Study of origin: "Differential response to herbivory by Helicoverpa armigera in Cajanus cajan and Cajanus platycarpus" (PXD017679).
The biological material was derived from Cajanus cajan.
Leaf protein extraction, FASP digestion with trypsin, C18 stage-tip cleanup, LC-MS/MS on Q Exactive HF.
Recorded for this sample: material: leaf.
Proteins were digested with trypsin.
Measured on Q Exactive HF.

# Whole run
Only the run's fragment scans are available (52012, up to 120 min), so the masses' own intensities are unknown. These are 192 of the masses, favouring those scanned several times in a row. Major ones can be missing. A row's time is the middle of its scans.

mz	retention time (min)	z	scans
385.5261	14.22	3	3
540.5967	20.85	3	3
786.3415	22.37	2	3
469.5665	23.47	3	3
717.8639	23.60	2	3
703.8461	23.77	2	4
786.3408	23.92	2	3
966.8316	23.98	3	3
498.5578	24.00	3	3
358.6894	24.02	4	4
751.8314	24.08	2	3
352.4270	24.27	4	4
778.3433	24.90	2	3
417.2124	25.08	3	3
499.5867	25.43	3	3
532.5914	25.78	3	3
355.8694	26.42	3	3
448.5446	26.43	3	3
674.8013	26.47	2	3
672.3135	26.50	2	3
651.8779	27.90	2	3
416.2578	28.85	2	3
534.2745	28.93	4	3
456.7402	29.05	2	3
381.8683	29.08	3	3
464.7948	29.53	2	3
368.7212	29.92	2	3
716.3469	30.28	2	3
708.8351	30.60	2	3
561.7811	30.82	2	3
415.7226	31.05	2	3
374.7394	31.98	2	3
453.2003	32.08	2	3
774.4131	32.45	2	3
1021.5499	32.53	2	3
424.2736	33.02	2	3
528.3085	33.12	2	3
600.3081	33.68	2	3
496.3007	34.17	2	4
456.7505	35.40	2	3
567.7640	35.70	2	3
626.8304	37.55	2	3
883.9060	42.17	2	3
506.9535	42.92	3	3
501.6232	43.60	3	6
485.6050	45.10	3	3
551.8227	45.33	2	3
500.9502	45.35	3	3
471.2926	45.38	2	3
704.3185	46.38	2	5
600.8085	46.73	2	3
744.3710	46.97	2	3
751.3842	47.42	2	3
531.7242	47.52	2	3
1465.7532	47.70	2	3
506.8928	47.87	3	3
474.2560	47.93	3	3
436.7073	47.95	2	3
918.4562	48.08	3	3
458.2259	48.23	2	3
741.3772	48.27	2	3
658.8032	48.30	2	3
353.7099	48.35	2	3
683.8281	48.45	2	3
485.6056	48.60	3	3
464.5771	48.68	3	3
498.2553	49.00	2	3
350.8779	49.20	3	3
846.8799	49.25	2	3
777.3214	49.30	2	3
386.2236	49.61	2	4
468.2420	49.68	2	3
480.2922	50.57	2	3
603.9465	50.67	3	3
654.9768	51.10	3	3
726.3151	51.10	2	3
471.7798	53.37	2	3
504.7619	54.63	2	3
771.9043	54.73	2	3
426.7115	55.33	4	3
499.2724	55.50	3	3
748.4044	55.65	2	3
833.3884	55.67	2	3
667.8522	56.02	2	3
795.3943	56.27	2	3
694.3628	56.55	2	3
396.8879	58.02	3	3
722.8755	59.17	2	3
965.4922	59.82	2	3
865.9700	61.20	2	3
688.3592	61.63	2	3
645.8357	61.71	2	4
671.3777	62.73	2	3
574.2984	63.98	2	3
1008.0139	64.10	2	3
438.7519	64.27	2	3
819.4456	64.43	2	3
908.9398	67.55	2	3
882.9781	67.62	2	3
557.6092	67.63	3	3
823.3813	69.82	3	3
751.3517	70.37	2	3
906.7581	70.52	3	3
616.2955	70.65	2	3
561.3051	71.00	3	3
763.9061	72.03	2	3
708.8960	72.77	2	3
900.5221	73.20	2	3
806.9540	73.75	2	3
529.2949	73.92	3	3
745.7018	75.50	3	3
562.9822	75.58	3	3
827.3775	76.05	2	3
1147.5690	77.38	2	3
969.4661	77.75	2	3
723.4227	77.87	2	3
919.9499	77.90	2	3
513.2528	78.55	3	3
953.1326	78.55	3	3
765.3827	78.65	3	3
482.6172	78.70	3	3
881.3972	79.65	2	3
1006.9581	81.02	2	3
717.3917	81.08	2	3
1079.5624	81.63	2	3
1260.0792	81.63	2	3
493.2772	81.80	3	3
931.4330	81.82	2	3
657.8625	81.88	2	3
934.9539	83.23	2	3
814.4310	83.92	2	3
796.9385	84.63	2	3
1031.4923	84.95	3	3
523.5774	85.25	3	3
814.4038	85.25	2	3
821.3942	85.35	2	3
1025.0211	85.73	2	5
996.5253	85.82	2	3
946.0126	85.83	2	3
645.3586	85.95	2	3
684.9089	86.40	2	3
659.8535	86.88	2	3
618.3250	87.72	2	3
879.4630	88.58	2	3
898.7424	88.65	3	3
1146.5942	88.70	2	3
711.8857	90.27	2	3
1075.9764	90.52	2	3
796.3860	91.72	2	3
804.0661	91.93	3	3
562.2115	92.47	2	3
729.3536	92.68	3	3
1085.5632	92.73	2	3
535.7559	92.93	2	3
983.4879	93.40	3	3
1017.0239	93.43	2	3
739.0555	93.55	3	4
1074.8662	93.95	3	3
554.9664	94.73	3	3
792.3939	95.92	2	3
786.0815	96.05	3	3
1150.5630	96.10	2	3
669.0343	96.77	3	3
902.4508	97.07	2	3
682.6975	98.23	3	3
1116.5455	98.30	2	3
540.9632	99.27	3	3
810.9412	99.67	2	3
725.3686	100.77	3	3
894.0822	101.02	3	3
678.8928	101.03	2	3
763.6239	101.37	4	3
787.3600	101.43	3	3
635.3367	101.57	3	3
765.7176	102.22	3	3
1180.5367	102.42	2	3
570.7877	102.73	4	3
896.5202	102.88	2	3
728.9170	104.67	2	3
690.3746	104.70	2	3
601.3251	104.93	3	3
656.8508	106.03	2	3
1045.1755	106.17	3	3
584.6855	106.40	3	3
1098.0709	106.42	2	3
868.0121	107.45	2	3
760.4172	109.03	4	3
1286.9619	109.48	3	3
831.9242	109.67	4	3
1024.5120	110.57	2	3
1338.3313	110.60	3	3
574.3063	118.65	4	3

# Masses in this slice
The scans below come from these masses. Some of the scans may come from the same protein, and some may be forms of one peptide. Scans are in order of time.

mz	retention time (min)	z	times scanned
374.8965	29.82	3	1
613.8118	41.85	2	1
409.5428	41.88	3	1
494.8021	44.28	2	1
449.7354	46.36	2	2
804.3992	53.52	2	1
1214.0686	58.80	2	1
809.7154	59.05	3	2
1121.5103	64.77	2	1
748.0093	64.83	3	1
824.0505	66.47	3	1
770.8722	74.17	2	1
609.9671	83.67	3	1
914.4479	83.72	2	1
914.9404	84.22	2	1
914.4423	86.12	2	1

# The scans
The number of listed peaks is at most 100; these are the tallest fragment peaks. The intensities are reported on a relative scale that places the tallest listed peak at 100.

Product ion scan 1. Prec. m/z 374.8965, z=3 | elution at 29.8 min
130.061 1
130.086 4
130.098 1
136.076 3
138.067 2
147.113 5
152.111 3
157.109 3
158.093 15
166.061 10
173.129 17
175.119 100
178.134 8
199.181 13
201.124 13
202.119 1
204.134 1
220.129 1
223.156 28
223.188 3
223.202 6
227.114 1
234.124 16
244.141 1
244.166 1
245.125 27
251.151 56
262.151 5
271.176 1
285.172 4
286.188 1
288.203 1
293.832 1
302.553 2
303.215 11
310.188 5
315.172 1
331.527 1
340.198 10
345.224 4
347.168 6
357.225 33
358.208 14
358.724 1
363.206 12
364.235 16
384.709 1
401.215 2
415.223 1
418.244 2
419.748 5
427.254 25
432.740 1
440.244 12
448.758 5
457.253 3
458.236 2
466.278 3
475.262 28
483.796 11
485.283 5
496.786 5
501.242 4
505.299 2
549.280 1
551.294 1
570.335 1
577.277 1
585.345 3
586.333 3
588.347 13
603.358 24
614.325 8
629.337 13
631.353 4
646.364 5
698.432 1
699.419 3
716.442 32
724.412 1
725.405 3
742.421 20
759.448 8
Likeliest peptide: (+43.01)-ILHLKGDRK 0.85
Identified fragments: 147.113 = y1 | 303.215 = y2 | 152.111 = y2^2 | 418.244 = y3 | 475.262 = y4 | 603.358 = y5 | 716.442 = y6 | 358.724 = y6^2 | 427.254 = y7^2 | 285.172 = y7^3 | 483.796 = y8^2 | 130.086 = y1-NH3 | 286.188 = y2-NH3 | 401.215 = y3-NH3 | 457.253 = y4-H2O | 458.236 = y4-NH3 | 585.345 = y5-H2O | 586.333 = y5-NH3 | 698.432 = y6-H2O | 699.419 = y6-NH3 | 364.235 = LHL internal

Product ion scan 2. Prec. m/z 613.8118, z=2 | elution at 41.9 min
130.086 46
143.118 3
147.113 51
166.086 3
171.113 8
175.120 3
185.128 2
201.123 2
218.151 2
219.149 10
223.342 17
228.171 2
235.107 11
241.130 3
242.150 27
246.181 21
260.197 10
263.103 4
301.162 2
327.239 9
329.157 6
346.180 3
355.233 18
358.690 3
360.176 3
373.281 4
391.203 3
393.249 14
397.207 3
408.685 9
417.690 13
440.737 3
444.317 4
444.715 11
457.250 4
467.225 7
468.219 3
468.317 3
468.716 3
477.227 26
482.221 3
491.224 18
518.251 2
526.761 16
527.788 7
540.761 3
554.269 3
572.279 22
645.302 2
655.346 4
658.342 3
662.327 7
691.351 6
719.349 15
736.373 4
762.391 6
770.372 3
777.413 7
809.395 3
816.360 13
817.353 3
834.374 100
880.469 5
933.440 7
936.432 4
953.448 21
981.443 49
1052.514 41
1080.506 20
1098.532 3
Likeliest peptide: GDRKDFDFVK 0.99
Identified fragments: 147.113 = y1 | 246.181 = y2 | 393.249 = y3 | 655.346 = y5 | 770.372 = y6 | 527.788 = y8^2 | 329.157 = b3 | 457.250 = b4 | 572.279 = b5 | 719.349 = b6 | 360.176 = b6^2 | 834.374 = b7 | 417.690 = b7^2 | 981.443 = b8 | 491.224 = b8^2 | 1080.506 = b9 | 540.761 = b9^2 | 130.086 = y1-NH3 | 228.171 = y2-H2O | 554.269 = b5-H2O | 816.360 = b7-H2O | 817.353 = b7-NH3 | 408.685 = b7-H2O^2 | 482.221 = b8-H2O^2 | 301.162 = a3 | 691.351 = a6 | 953.448 = a8 | 1052.514 = a9 | 235.107 = DF-CO internal | 263.103 = DF internal

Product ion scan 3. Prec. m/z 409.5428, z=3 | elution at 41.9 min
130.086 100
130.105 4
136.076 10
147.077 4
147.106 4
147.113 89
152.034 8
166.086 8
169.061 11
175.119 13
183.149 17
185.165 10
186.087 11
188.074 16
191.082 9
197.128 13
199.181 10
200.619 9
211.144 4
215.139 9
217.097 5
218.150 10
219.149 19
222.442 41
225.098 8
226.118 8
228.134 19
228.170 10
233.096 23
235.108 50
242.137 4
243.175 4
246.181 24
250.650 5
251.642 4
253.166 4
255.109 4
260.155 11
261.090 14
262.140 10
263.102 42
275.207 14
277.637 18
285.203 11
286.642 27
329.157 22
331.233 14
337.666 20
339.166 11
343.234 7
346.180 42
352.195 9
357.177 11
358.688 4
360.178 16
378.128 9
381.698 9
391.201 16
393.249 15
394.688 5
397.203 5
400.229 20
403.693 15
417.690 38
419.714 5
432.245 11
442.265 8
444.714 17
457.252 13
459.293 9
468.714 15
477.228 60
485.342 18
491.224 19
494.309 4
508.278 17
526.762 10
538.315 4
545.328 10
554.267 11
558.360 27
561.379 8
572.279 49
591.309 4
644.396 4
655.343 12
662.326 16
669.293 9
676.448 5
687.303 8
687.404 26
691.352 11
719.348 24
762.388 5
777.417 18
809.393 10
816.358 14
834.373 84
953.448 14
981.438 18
The same neutral mass as scan 2, in a different charge state and at about the same time. Recurring here: that scan's b7, b7^2, b8, b8^2, y1, y2, y3 and y5.
Likeliest peptide: GDRKDFDFVK 0.99
Identified fragments: 147.113 = y1 | 246.181 = y2 | 393.249 = y3 | 197.128 = y3^2 | 508.278 = y4 | 655.343 = y5 | 352.195 = y8^3 | 329.157 = b3 | 457.252 = b4 | 572.279 = b5 | 286.642 = b5^2 | 719.348 = b6 | 360.178 = b6^2 | 834.373 = b7 | 417.690 = b7^2 | 981.438 = b8 | 491.224 = b8^2 | 130.086 = y1-NH3 | 228.170 = y2-H2O | 554.267 = b5-H2O | 277.637 = b5-H2O^2 | 816.358 = b7-H2O | 691.352 = a6 | 953.448 = a8 | 378.128 = DFD internal | 400.229 = DRK internal

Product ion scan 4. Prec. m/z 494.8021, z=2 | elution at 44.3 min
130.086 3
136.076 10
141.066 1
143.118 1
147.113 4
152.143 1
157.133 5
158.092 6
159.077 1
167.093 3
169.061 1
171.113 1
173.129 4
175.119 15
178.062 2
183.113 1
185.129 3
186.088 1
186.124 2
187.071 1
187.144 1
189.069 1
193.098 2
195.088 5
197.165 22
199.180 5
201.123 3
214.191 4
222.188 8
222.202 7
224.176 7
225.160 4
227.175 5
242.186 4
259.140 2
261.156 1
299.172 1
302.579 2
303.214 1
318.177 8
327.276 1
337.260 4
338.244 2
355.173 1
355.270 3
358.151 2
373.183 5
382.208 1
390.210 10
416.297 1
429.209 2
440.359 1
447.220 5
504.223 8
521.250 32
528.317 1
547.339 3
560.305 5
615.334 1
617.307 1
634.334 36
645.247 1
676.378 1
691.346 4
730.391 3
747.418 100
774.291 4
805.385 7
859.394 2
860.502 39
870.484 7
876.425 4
Likeliest peptide: KILIMGGTR 0.99
Identified fragments: 175.119 = y1 | 390.210 = y4 | 521.250 = y5 | 634.334 = y6 | 747.418 = y7 | 860.502 = y8 | 242.186 = b2 | 355.270 = b3 | 158.092 = y1-NH3 | 259.140 = y2-NH3 | 373.183 = y4-NH3 | 504.223 = y5-NH3 | 617.307 = y6-NH3 | 730.391 = y7-NH3 | 224.176 = b2-H2O | 225.160 = b2-NH3 | 337.260 = b3-H2O | 338.244 = b3-NH3 | 214.191 = a2 | 327.276 = a3 | 141.066 = GT-H2O internal | 159.077 = GT internal | 189.069 = MG internal | 199.180 = IL-CO internal | 227.175 = IL internal
Probably mixed in: LANMLEGGGK (2+, m/z 495.26): 147.113 = y1 | 185.129 = b2 | 261.156 = y3 | 299.172 = b3 | 318.177 = y4 | 447.220 = y5 | 560.305 = y6 | 691.346 = y7 | 805.385 = y8 | 876.425 = y9

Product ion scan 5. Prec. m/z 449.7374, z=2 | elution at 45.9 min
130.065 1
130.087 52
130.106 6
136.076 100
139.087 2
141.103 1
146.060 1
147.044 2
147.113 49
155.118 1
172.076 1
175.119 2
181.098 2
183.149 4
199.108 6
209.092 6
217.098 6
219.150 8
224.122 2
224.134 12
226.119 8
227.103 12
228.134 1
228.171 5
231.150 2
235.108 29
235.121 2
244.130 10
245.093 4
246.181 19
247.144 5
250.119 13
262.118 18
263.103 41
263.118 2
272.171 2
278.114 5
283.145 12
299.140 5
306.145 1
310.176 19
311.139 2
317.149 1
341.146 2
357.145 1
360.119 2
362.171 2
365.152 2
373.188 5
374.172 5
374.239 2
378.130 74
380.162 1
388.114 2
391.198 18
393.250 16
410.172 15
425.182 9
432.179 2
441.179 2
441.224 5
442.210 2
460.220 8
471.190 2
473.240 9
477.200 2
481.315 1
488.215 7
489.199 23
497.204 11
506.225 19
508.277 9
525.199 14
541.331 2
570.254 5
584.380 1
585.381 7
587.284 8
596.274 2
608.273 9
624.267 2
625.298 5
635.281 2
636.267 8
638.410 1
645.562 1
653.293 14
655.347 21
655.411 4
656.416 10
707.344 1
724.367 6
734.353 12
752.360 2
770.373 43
Compared with scan 3, the neutral mass is about 328.15 Da lighter. Shared peaks include that scan's y1, y2, y3, y4 and y5. Moved by the same mass: that scan's b5 to 244.130 (b2 here), b6 to 391.198 (b3 here), b7 to 506.225 (b4 here), b8 to 653.293 (b5 here).
Likeliest peptide: KDFDFVK 0.99
Identified fragments: 147.113 = y1 | 246.181 = y2 | 393.250 = y3 | 508.277 = y4 | 655.347 = y5 | 770.373 = y6 | 244.130 = b2 | 391.198 = b3 | 506.225 = b4 | 653.293 = b5 | 752.360 = b6 | 130.087 = y1-NH3 | 228.171 = y2-H2O | 226.119 = b2-H2O | 227.103 = b2-NH3 | 373.188 = b3-H2O | 374.172 = b3-NH3 | 488.215 = b4-H2O | 489.199 = b4-NH3 | 635.281 = b5-H2O | 636.267 = b5-NH3 | 734.353 = b6-H2O | 625.298 = a5 | 724.367 = a6 | 441.224 = p-NH3^2 | 362.171 = DFV internal | 378.130 = DFD internal | 410.172 = FDF internal | 525.199 = DFDF internal

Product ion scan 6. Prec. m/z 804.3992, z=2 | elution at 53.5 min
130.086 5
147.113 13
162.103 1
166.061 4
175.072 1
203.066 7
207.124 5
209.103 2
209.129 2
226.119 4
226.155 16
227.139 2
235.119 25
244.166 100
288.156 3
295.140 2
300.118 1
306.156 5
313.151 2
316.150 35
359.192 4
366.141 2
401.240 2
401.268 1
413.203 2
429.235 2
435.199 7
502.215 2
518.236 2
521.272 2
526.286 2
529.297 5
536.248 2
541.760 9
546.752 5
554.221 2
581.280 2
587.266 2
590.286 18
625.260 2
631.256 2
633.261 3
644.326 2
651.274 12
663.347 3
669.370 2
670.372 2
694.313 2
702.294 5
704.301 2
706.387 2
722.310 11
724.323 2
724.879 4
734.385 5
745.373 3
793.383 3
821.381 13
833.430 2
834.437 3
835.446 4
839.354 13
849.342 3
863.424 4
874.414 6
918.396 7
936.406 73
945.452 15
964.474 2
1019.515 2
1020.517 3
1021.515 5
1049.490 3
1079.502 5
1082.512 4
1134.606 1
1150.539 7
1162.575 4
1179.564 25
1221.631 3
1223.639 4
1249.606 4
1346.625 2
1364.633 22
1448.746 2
Likeliest peptide: SDLLPHAETDAVDPK 0.99
Identified fragments: 147.113 = y1 | 244.166 = y2 | 359.192 = y3 | 529.297 = y5 | 644.326 = y6 | 745.373 = y7 | 874.414 = y8 | 945.452 = y9 | 1082.512 = y10 | 541.760 = y10^2 | 1179.564 = y11 | 590.286 = y11^2 | 203.066 = b2 | 316.150 = b3 | 429.235 = b4 | 526.286 = b5 | 663.347 = b6 | 734.385 = b7 | 863.424 = b8 | 964.474 = b9 | 1079.502 = b10 | 1150.539 = b11 | 1249.606 = b12 | 1364.633 = b13 | 130.086 = y1-NH3 | 226.155 = y2-H2O | 227.139 = y2-NH3 | 581.280 = y11-H2O^2 | 1346.625 = b13-H2O | 175.072 = a2 | 288.156 = a3 | 401.240 = a4 | 706.387 = a7 | 207.124 = PH-CO internal | 209.103 = HA internal | 235.119 = PH internal | 306.156 = PHA internal | 435.199 = PHAE internal | 536.248 = PHAET internal | 651.274 = PHAETD internal

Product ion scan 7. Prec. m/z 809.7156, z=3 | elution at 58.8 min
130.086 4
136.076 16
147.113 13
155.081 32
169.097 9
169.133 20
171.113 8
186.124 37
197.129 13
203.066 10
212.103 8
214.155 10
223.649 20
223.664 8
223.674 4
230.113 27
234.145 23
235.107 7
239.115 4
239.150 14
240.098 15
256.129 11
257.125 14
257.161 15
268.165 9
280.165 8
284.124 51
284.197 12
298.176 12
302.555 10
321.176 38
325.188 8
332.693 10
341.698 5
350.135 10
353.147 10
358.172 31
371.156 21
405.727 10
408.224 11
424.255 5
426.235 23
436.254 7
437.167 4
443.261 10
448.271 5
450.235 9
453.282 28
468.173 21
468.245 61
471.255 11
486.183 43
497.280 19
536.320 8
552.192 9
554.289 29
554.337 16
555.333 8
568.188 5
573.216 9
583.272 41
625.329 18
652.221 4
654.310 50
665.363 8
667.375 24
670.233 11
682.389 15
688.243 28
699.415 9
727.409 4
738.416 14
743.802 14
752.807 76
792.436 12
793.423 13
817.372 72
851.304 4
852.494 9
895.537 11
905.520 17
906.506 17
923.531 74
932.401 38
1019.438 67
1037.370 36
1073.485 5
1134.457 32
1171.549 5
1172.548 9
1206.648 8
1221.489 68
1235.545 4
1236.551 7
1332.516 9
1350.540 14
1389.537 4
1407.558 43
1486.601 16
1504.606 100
Likeliest peptide: GKAPVTQQLPGESDSDYADFSSK 0.99
Identified fragments: 147.113 = y1 | 234.145 = y2 | 321.176 = y3 | 468.245 = y4 | 583.272 = y5 | 654.310 = y6 | 817.372 = y7 | 932.401 = y8 | 1019.438 = y9 | 1134.457 = y10 | 1221.489 = y11 | 1350.540 = y12 | 1407.558 = y13 | 1504.606 = y14 | 752.807 = y14^2 | 186.124 = b2 | 257.161 = b3 | 453.282 = b5 | 682.389 = b7 | 341.698 = b7^2 | 405.727 = b8^2 | 923.531 = b9 | 1206.648 = b12 | 130.086 = y1-NH3 | 450.235 = y4-H2O | 1332.516 = y12-H2O | 1389.537 = y13-H2O | 1486.601 = y14-H2O | 743.802 = y14-H2O^2 | 169.097 = b2-NH3 | 239.150 = b3-H2O | 436.254 = b5-NH3 | 536.320 = b6-H2O | 665.363 = b7-NH3 | 332.693 = b7-H2O^2 | 792.436 = b8-H2O | 793.423 = b8-NH3 | 905.520 = b9-H2O | 906.506 = b9-NH3 | 895.537 = a9 | 155.081 = PG internal | 169.133 = PV-CO internal | 197.129 = PV internal | 203.066 = SD internal | 212.103 = TQ-H2O internal | 230.113 = TQ internal | 235.107 = YA internal | 257.125 = QQ internal | 268.165 = APV internal | 280.165 = PVT-H2O internal | 284.124 = PGE internal | 298.176 = PVT internal | 350.135 = DYA internal | 358.172 = TQQ internal | 371.156 = PGES internal | 426.235 = PVTQ internal | 437.167 = SDYA internal | 471.255 = TQQL internal | 486.183 = PGESD internal | 573.216 = PGESDS internal | 667.375 = PVTQQL internal | 136.076 = imm(Y)

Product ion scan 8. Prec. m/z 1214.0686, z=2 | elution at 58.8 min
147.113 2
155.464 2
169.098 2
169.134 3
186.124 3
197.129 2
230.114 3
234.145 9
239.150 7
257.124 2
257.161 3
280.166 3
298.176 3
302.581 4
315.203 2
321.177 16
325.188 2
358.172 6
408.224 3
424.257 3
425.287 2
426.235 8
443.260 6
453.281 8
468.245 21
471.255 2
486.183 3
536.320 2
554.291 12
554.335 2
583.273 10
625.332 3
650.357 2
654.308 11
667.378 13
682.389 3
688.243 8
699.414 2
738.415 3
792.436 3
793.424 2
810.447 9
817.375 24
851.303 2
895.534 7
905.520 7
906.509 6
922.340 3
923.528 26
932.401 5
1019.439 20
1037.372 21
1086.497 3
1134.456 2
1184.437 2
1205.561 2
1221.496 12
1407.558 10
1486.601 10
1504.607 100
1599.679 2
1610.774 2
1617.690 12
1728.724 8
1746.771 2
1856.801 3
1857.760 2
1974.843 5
Same neutral mass as scan 7, at another charge and at about the same time. Recurring here: that scan's y6, y7, y8, y9, y10, y11, y13 and y14.
Likeliest peptide: GKAPVTQQLPGESDSDYADFSSK 0.99
Identified fragments: 147.113 = y1 | 234.145 = y2 | 321.177 = y3 | 468.245 = y4 | 583.273 = y5 | 654.308 = y6 | 817.375 = y7 | 932.401 = y8 | 1019.439 = y9 | 1134.456 = y10 | 1221.496 = y11 | 1407.558 = y13 | 1504.607 = y14 | 1617.690 = y15 | 1974.843 = y18 | 186.124 = b2 | 257.161 = b3 | 453.281 = b5 | 554.335 = b6 | 682.389 = b7 | 810.447 = b8 | 923.528 = b9 | 1610.774 = b16 | 1486.601 = y14-H2O | 1599.679 = y15-H2O | 1728.724 = y16-NH3 | 1856.801 = y17-NH3 | 169.098 = b2-NH3 | 239.150 = b3-H2O | 536.320 = b6-H2O | 792.436 = b8-H2O | 793.424 = b8-NH3 | 905.520 = b9-H2O | 906.509 = b9-NH3 | 425.287 = a5 | 895.534 = a9 | 1205.561 = p-NH3^2 | 169.134 = PV-CO internal | 197.129 = PV internal | 230.114 = TQ internal | 257.124 = QQ internal | 280.166 = PVT-H2O internal | 298.176 = PVT internal | 358.172 = TQQ internal | 426.235 = PVTQ internal | 471.255 = TQQL internal | 486.183 = PGESD internal | 554.291 = PVTQQ internal | 667.378 = PVTQQL internal

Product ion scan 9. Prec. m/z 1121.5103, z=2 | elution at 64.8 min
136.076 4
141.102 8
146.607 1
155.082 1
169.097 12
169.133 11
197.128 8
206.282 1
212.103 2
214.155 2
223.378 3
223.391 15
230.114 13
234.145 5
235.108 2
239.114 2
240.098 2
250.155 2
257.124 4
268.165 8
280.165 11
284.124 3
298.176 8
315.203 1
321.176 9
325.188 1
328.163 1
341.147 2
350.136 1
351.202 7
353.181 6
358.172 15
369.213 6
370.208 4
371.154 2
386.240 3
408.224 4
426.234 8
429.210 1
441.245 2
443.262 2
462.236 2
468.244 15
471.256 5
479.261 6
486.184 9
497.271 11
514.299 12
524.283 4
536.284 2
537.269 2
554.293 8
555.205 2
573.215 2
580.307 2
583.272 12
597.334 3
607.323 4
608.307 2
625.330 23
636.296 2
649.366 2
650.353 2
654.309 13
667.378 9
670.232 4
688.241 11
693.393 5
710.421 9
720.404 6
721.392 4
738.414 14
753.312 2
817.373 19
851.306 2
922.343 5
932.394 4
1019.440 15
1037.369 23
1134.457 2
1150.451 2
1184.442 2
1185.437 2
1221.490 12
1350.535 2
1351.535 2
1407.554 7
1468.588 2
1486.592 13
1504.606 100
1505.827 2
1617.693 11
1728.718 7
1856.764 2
Relative to scan 8, the neutral mass is about 185.12 Da lighter. Shared peaks include scan 8's y7, y8, y9, y10, y11, y13, y14 and y15. Shifted by that mass: scan 8's b5 to 268.165 (b3 here), b6 to 369.213 (b4 here), b7 to 497.271 (b5 here), b8 to 625.330 (b6 here), b9 to 738.414 (b7 here).
Likeliest peptide: APVTQQLPGESDSDYADFSSK 0.99
Identified fragments: 234.145 = y2 | 321.176 = y3 | 468.244 = y4 | 583.272 = y5 | 654.309 = y6 | 817.373 = y7 | 932.394 = y8 | 1019.440 = y9 | 1134.457 = y10 | 1221.490 = y11 | 1350.535 = y12 | 1407.554 = y13 | 1504.606 = y14 | 1617.693 = y15 | 169.097 = b2 | 268.165 = b3 | 369.213 = b4 | 497.271 = b5 | 625.330 = b6 | 738.414 = b7 | 636.296 = y6-H2O | 1486.592 = y14-H2O | 1728.718 = y16-NH3 | 250.155 = b3-H2O | 351.202 = b4-H2O | 479.261 = b5-H2O | 607.323 = b6-H2O | 608.307 = b6-NH3 | 720.404 = b7-H2O | 721.392 = b7-NH3 | 141.102 = a2 | 597.334 = a6 | 710.421 = a7 | 155.082 = PG internal | 169.133 = PV-CO internal | 197.128 = PV internal | 212.103 = TQ-H2O internal | 230.114 = TQ internal | 235.108 = YA internal | 257.124 = QQ internal | 280.165 = PVT-H2O internal | 284.124 = PGE internal | 298.176 = PVT internal | 350.136 = DYA internal | 358.172 = TQQ internal | 370.208 = QQL internal | 371.154 = PGES internal | 426.234 = PVTQ internal | 471.256 = TQQL internal | 486.184 = PGESD internal | 554.293 = PVTQQ internal | 573.215 = PGESDS internal | 667.378 = PVTQQL internal | 136.076 = imm(Y) | 1351.535 = y12 isotope

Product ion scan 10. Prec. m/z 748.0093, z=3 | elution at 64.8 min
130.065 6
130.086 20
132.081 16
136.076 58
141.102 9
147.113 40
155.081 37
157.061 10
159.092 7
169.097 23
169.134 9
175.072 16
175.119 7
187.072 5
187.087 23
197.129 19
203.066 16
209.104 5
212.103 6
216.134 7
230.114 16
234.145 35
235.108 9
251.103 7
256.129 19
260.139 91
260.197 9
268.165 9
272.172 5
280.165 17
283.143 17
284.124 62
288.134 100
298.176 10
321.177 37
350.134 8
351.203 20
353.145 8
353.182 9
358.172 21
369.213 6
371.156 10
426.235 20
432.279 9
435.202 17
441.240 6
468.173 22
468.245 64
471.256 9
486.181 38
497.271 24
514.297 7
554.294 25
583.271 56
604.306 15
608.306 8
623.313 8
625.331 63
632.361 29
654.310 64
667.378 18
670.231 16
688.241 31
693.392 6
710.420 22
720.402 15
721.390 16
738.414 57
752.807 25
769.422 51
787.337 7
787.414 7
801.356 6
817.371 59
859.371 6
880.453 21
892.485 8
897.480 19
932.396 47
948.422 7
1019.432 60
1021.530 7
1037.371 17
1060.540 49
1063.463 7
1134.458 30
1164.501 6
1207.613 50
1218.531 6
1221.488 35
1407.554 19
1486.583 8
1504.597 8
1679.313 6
The same neutral mass as scan 9, at another charge and at about the same time. Shared peaks include that scan's y6, y7, y8, y9, y10, y11, y13 and y14.
Likeliest peptide: APVTQQLPGESDSDYADFSSK 0.99
Identified fragments: 147.113 = y1 | 234.145 = y2 | 321.177 = y3 | 468.245 = y4 | 583.271 = y5 | 654.310 = y6 | 817.371 = y7 | 932.396 = y8 | 1019.432 = y9 | 1134.458 = y10 | 1221.488 = y11 | 1407.554 = y13 | 1504.597 = y14 | 752.807 = y14^2 | 169.097 = b2 | 268.165 = b3 | 369.213 = b4 | 497.271 = b5 | 625.331 = b6 | 738.414 = b7 | 892.485 = b9 | 1021.530 = b10 | 130.086 = y1-NH3 | 216.134 = y2-H2O | 1486.583 = y14-H2O | 351.203 = b4-H2O | 608.306 = b6-NH3 | 720.402 = b7-H2O | 721.390 = b7-NH3 | 141.102 = a2 | 710.420 = a7 | 155.081 = PG internal | 157.061 = SS-H2O internal | 169.134 = PV-CO internal | 175.072 = SS internal | 187.072 = GE internal | 197.129 = PV internal | 203.066 = SD internal | 212.103 = TQ-H2O internal | 230.114 = TQ internal | 235.108 = YA internal | 280.165 = PVT-H2O internal | 284.124 = PGE internal | 298.176 = PVT internal | 350.134 = DYA internal | 358.172 = TQQ internal | 371.156 = PGES internal | 426.235 = PVTQ internal | 471.256 = TQQL internal | 486.181 = PGESD internal | 554.294 = PVTQQ internal | 667.378 = PVTQQL internal | 136.076 = imm(Y)
Probably mixed in: TWFYQHAETALK (2+, m/z 747.87): 260.197 = y2 | 288.134 = b2 | 432.279 = y4 | 435.202 = b3 | 632.361 = y6 | 769.422 = y7 | 897.480 = y8 | 1060.540 = y9 | 1063.463 = b8 | 1207.613 = y10

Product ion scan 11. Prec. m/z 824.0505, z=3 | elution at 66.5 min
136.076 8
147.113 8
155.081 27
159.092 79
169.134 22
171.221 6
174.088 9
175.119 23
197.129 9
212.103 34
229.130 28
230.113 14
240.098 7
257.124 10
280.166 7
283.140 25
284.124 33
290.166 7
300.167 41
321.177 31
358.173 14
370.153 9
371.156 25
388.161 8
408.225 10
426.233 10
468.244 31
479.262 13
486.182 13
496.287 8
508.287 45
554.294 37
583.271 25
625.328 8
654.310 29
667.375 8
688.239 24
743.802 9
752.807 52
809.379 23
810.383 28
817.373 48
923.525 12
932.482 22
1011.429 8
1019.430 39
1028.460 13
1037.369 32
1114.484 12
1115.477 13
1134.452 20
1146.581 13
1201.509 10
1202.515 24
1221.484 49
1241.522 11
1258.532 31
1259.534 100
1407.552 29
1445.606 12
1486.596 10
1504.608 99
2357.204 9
Compared with scan 7, this peptide measures about 43.00 Da heavier. Recurring here: that scan's y6, y7, y9, y10, y11, y13, y14 and y14^2. Shifted by that mass: that scan's b2 to 229.130, b3 to 300.167, b5 to 496.287.
Likeliest peptide: GK(+43.01)APVTQQLPGESDSDYADFSSK 0.85
Identified fragments: 147.113 = y1 | 321.177 = y3 | 468.244 = y4 | 583.271 = y5 | 654.310 = y6 | 817.373 = y7 | 1019.430 = y9 | 1134.452 = y10 | 1221.484 = y11 | 1407.552 = y13 | 1504.608 = y14 | 752.807 = y14^2 | 229.130 = b2 | 300.167 = b3 | 496.287 = b5 | 625.328 = b12^2 | 1486.596 = y14-H2O | 743.802 = y14-H2O^2 | 1028.460 = y19-H2O^2 | 212.103 = b2-NH3 | 283.140 = b3-NH3 | 479.262 = b5-NH3 | 290.166 = b6-H2O^2 | 155.081 = PG internal | 169.134 = PV-CO internal | 197.129 = PV internal | 230.113 = TQ internal | 257.124 = QQ internal | 284.124 = PGE internal | 358.173 = TQQ internal | 371.156 = PGES internal | 426.233 = PVTQ internal | 486.182 = PGESD internal | 554.294 = PVTQQ internal | 667.375 = PVTQQL internal | 136.076 = imm(Y)

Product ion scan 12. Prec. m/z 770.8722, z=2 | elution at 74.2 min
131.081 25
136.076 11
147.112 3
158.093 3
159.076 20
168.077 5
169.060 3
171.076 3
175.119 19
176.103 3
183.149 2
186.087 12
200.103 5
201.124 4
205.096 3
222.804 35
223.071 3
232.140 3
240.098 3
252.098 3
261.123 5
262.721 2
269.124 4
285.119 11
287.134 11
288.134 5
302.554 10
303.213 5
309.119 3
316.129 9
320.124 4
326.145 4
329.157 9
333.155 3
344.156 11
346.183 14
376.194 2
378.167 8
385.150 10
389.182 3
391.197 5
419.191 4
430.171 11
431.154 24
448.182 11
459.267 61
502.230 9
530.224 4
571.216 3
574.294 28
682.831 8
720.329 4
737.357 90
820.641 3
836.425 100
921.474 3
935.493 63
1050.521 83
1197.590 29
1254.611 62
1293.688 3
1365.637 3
Likeliest peptide: SAQGFDVVYDINGR 0.99
Identified fragments: 175.119 = y1 | 232.140 = y2 | 346.183 = y3 | 459.267 = y4 | 574.294 = y5 | 737.357 = y6 | 836.425 = y7 | 935.493 = y8 | 1050.521 = y9 | 1197.590 = y10 | 1254.611 = y11 | 159.076 = b2 | 287.134 = b3 | 344.156 = b4 | 158.093 = y1-NH3 | 329.157 = y3-NH3 | 720.329 = y6-NH3 | 1365.637 = y12-NH3 | 682.831 = y12-H2O^2 | 269.124 = b3-H2O | 326.145 = b4-H2O | 131.081 = a2 | 186.087 = QG internal | 200.103 = AQ internal | 205.096 = GF internal | 320.124 = GFD internal | 333.155 = QGF internal | 378.167 = VYD internal | 419.191 = GFDV internal | 448.182 = QGFD internal | 136.076 = imm(Y)

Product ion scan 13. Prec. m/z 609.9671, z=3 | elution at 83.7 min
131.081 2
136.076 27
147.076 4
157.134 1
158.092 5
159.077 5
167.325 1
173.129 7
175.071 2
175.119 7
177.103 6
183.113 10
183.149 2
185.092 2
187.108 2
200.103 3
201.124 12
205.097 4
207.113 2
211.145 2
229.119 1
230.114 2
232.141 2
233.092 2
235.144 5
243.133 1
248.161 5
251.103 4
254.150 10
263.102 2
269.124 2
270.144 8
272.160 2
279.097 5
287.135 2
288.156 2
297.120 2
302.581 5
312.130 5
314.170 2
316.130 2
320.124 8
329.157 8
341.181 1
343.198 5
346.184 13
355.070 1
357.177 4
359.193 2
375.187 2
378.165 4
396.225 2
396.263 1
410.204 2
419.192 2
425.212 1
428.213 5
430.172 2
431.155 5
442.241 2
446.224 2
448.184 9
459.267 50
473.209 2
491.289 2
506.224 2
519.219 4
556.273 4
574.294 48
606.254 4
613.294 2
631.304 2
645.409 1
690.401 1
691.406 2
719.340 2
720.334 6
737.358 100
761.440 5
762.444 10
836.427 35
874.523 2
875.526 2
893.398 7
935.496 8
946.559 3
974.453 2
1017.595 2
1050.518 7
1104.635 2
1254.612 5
Compared with scan 12, this peptide measures about 287.15 Da heavier. Shared peaks include that scan's y1, y2, y3, y4, y6, y7, y8 and y9. Moved by the same mass: scan 12's b2 to 446.224 (b5 here), b4 to 631.304 (b7 here).
Likeliest peptide: SSLSAQGFDVVYDINGR 0.99
Identified fragments: 175.119 = y1 | 232.141 = y2 | 346.184 = y3 | 459.267 = y4 | 737.358 = y6 | 836.427 = y7 | 935.496 = y8 | 1050.518 = y9 | 175.071 = b2 | 288.156 = b3 | 375.187 = b4 | 446.224 = b5 | 631.304 = b7 | 893.398 = b9 | 1254.612 = b12 | 158.092 = y1-NH3 | 329.157 = y3-NH3 | 442.241 = y4-NH3 | 720.334 = y6-NH3 | 410.204 = y7-NH3^2 | 270.144 = b3-H2O | 357.177 = b4-H2O | 428.213 = b5-H2O | 556.273 = b6-H2O | 613.294 = b7-H2O | 974.453 = b10-H2O | 147.076 = a2 | 131.081 = SA-CO internal | 159.077 = SA internal | 177.103 = GF-CO internal | 200.103 = AQ internal | 205.097 = GF internal | 229.119 = DI internal | 251.103 = YD-CO internal | 263.102 = FD internal | 269.124 = SAQ-H2O internal | 279.097 = YD internal | 287.135 = SAQ internal | 314.170 = DVV internal | 320.124 = GFD internal | 359.193 = SLSA internal | 378.165 = VYD internal | 419.192 = GFDV internal | 448.184 = QGFD internal | 506.224 = YDIN internal | 136.076 = imm(Y)
Probably mixed in: LSAAIASILETK (2+, m/z 608.86): 201.124 = b2 | 248.161 = y2 | 272.160 = b3 | 343.198 = b4 | 690.401 = y6 | 761.440 = y7 | 874.523 = y8

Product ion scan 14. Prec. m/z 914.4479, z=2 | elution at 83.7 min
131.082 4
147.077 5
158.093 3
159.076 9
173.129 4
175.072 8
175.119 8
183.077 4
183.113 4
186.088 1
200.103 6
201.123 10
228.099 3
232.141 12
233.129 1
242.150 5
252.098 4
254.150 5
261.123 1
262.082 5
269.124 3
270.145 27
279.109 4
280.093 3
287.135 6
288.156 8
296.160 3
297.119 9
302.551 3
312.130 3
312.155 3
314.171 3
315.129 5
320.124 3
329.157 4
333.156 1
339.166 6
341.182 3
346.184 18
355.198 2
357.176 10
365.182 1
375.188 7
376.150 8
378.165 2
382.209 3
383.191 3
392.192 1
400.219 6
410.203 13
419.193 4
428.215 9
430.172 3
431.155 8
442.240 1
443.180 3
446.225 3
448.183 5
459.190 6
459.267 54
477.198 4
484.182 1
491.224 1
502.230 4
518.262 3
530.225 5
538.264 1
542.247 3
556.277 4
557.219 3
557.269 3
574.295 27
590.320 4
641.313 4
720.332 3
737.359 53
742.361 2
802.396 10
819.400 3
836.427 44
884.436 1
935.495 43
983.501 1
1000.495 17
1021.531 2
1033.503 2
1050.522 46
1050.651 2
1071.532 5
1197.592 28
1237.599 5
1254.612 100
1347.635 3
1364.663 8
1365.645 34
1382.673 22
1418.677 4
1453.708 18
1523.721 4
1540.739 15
The same neutral mass as scan 13, in a different charge state and at about the same time. The peaks in common include scan 13's y1, y2, y3, y4, y6, y7, y8 and y9.
Likeliest peptide: SSLSAQGFDVVYDINGR 0.99
Identified fragments: 175.119 = y1 | 232.141 = y2 | 346.184 = y3 | 459.267 = y4 | 574.295 = y5 | 737.359 = y6 | 836.427 = y7 | 935.495 = y8 | 1050.522 = y9 | 1197.592 = y10 | 1382.673 = y12 | 1453.708 = y13 | 1540.739 = y14 | 175.072 = b2 | 288.156 = b3 | 375.188 = b4 | 446.225 = b5 | 1254.612 = b12 | 158.093 = y1-NH3 | 329.157 = y3-NH3 | 442.240 = y4-NH3 | 557.269 = y5-NH3 | 720.332 = y6-NH3 | 819.400 = y7-NH3 | 1033.503 = y9-NH3 | 1364.663 = y12-H2O | 1365.645 = y12-NH3 | 1523.721 = y14-NH3 | 270.145 = b3-H2O | 357.176 = b4-H2O | 428.215 = b5-H2O | 556.277 = b6-H2O | 147.077 = a2 | 131.082 = SA-CO internal | 159.076 = SA internal | 173.129 = SL-CO internal | 183.113 = SL-H2O internal | 186.088 = QG internal | 200.103 = AQ internal | 201.123 = SL internal | 269.124 = SAQ-H2O internal | 287.135 = SAQ internal | 314.171 = DVV internal | 320.124 = GFD internal | 333.156 = QGF internal | 378.165 = VYD internal | 400.219 = LSAQ internal | 419.193 = GFDV internal | 448.183 = QGFD internal

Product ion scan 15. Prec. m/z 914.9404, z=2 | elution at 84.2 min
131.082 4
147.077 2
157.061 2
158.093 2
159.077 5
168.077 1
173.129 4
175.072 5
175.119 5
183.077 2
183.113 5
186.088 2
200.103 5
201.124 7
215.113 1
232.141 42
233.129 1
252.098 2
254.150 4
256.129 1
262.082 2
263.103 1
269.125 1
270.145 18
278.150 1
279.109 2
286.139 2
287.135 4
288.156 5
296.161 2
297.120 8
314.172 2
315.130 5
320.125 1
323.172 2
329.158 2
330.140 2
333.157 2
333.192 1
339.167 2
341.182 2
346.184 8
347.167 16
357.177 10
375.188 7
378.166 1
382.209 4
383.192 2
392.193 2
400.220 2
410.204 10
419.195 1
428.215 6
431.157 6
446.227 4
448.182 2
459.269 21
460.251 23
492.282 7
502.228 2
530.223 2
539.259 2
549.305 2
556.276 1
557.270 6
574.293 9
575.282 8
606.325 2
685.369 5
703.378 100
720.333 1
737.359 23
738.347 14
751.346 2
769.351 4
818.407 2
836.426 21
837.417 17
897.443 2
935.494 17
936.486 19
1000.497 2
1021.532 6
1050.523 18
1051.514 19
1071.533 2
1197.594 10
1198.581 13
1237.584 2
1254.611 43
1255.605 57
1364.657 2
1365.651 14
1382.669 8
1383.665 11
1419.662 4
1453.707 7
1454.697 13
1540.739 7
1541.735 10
Compared with scan 14, the neutral mass is about 0.98 Da heavier. Recurring here: that scan's b2, b3, b4, b5, b12, y1 and y2. Shifted by that mass: that scan's y3 to 347.167, y4 to 460.251, y5 to 575.282, y6 to 738.347, y7 to 837.417.
Likeliest peptide: SSLSAQGFDVVYDIN(+0.98)GR 0.98
Identified fragments: 175.119 = y1 | 232.141 = y2 | 347.167 = y3 | 460.251 = y4 | 575.282 = y5 | 738.347 = y6 | 837.417 = y7 | 936.486 = y8 | 1051.514 = y9 | 1198.581 = y10 | 1255.605 = y11 | 1383.665 = y12 | 1454.697 = y13 | 1541.735 = y14 | 175.072 = b2 | 288.156 = b3 | 375.188 = b4 | 446.227 = b5 | 574.293 = b6 | 1254.611 = b12 | 158.093 = y1-NH3 | 215.113 = y2-NH3 | 329.158 = y3-H2O | 330.140 = y3-NH3 | 557.270 = y5-H2O | 720.333 = y6-H2O | 1365.651 = y12-H2O | 157.061 = b2-H2O | 270.145 = b3-H2O | 357.177 = b4-H2O | 428.215 = b5-H2O | 556.276 = b6-H2O | 1237.584 = b12-NH3 | 147.077 = a2 | 131.082 = SA-CO internal | 159.077 = SA internal | 173.129 = SL-CO internal | 183.113 = SL-H2O internal | 186.088 = QG internal | 200.103 = AQ internal | 201.124 = SL internal | 263.103 = FD internal | 269.125 = SAQ-H2O internal | 286.139 = IN(+0.98)G internal | 287.135 = SAQ internal | 314.172 = DVV internal | 320.125 = GFD internal | 333.157 = QGF internal | 378.166 = VYD internal | 400.220 = LSAQ internal | 419.195 = GFDV internal | 448.182 = QGFD internal

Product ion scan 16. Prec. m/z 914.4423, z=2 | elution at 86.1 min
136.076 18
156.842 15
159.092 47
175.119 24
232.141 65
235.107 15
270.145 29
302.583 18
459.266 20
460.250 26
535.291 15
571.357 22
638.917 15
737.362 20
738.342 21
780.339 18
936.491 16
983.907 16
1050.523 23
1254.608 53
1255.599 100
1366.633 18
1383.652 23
Same neutral mass as scan 13, at another charge, but 2 min later. Recurring here: that scan's b12, y1, y2, y4, y6 and y9.
Likeliest peptide: SSLSAQGFDVVYDINGR 0.90
Identified fragments: 175.119 = y1 | 232.141 = y2 | 459.266 = y4 | 737.362 = y6 | 1050.523 = y9 | 1254.608 = b12 | 270.145 = b3-H2O | 136.076 = imm(Y)

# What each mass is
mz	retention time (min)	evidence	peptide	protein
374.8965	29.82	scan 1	(+43.01)-ILHLKGDRK	NAD-dependent epimerase/dehydratase domain-containing protein (A0A151TWC4)
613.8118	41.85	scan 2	GDRKDFDFVK	NAD-dependent epimerase/dehydratase domain-containing protein (A0A151TWC4)
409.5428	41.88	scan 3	GDRKDFDFVK	NAD-dependent epimerase/dehydratase domain-containing protein (A0A151TWC4)
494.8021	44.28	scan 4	KILIMGGTR	NAD-dependent epimerase/dehydratase domain-containing protein (A0A151TWC4)
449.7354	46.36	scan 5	KDFDFVK	NAD-dependent epimerase/dehydratase domain-containing protein (A0A151TWC4)
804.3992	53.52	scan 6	SDLLPHAETDAVDPK	NAD-dependent epimerase/dehydratase domain-containing protein (A0A151TWC4)
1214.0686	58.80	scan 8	GKAPVTQQLPGESDSDYADFSSK	NAD-dependent epimerase/dehydratase domain-containing protein (A0A151TWC4)
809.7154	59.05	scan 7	GKAPVTQQLPGESDSDYADFSSK	NAD-dependent epimerase/dehydratase domain-containing protein (A0A151TWC4)
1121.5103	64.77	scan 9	APVTQQLPGESDSDYADFSSK	NAD-dependent epimerase/dehydratase domain-containing protein (A0A151TWC4)
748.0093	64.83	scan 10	APVTQQLPGESDSDYADFSSK	NAD-dependent epimerase/dehydratase domain-containing protein (A0A151TWC4)
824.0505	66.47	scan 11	GK(+43.01)APVTQQLPGESDSDYADFSSK	NAD-dependent epimerase/dehydratase domain-containing protein (A0A151TWC4)
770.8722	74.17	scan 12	SAQGFDVVYDINGR	NAD-dependent epimerase/dehydratase domain-containing protein (A0A151TWC4)
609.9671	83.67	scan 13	SSLSAQGFDVVYDINGR	NAD-dependent epimerase/dehydratase domain-containing protein (A0A151TWC4)
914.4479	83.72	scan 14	SSLSAQGFDVVYDINGR	NAD-dependent epimerase/dehydratase domain-containing protein (A0A151TWC4)
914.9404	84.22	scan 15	SSLSAQGFDVVYDIN(+0.98)GR	NAD-dependent epimerase/dehydratase domain-containing protein (A0A151TWC4)
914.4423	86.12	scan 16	SSLSAQGFDVVYDINGR	NAD-dependent epimerase/dehydratase domain-containing protein (A0A151TWC4)

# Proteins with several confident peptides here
- Scans 1, 2, 3, 4, 5, 6, 7, 8, 9, 10, 11, 12, 13, 14, 15 and 16: 9 peptides of NAD-dependent epimerase/dehydratase domain-containing protein (KK1_010573, A0A151TWC4). These scans cover residues 56-64, 87-141 and 171-185 of its 379 residues.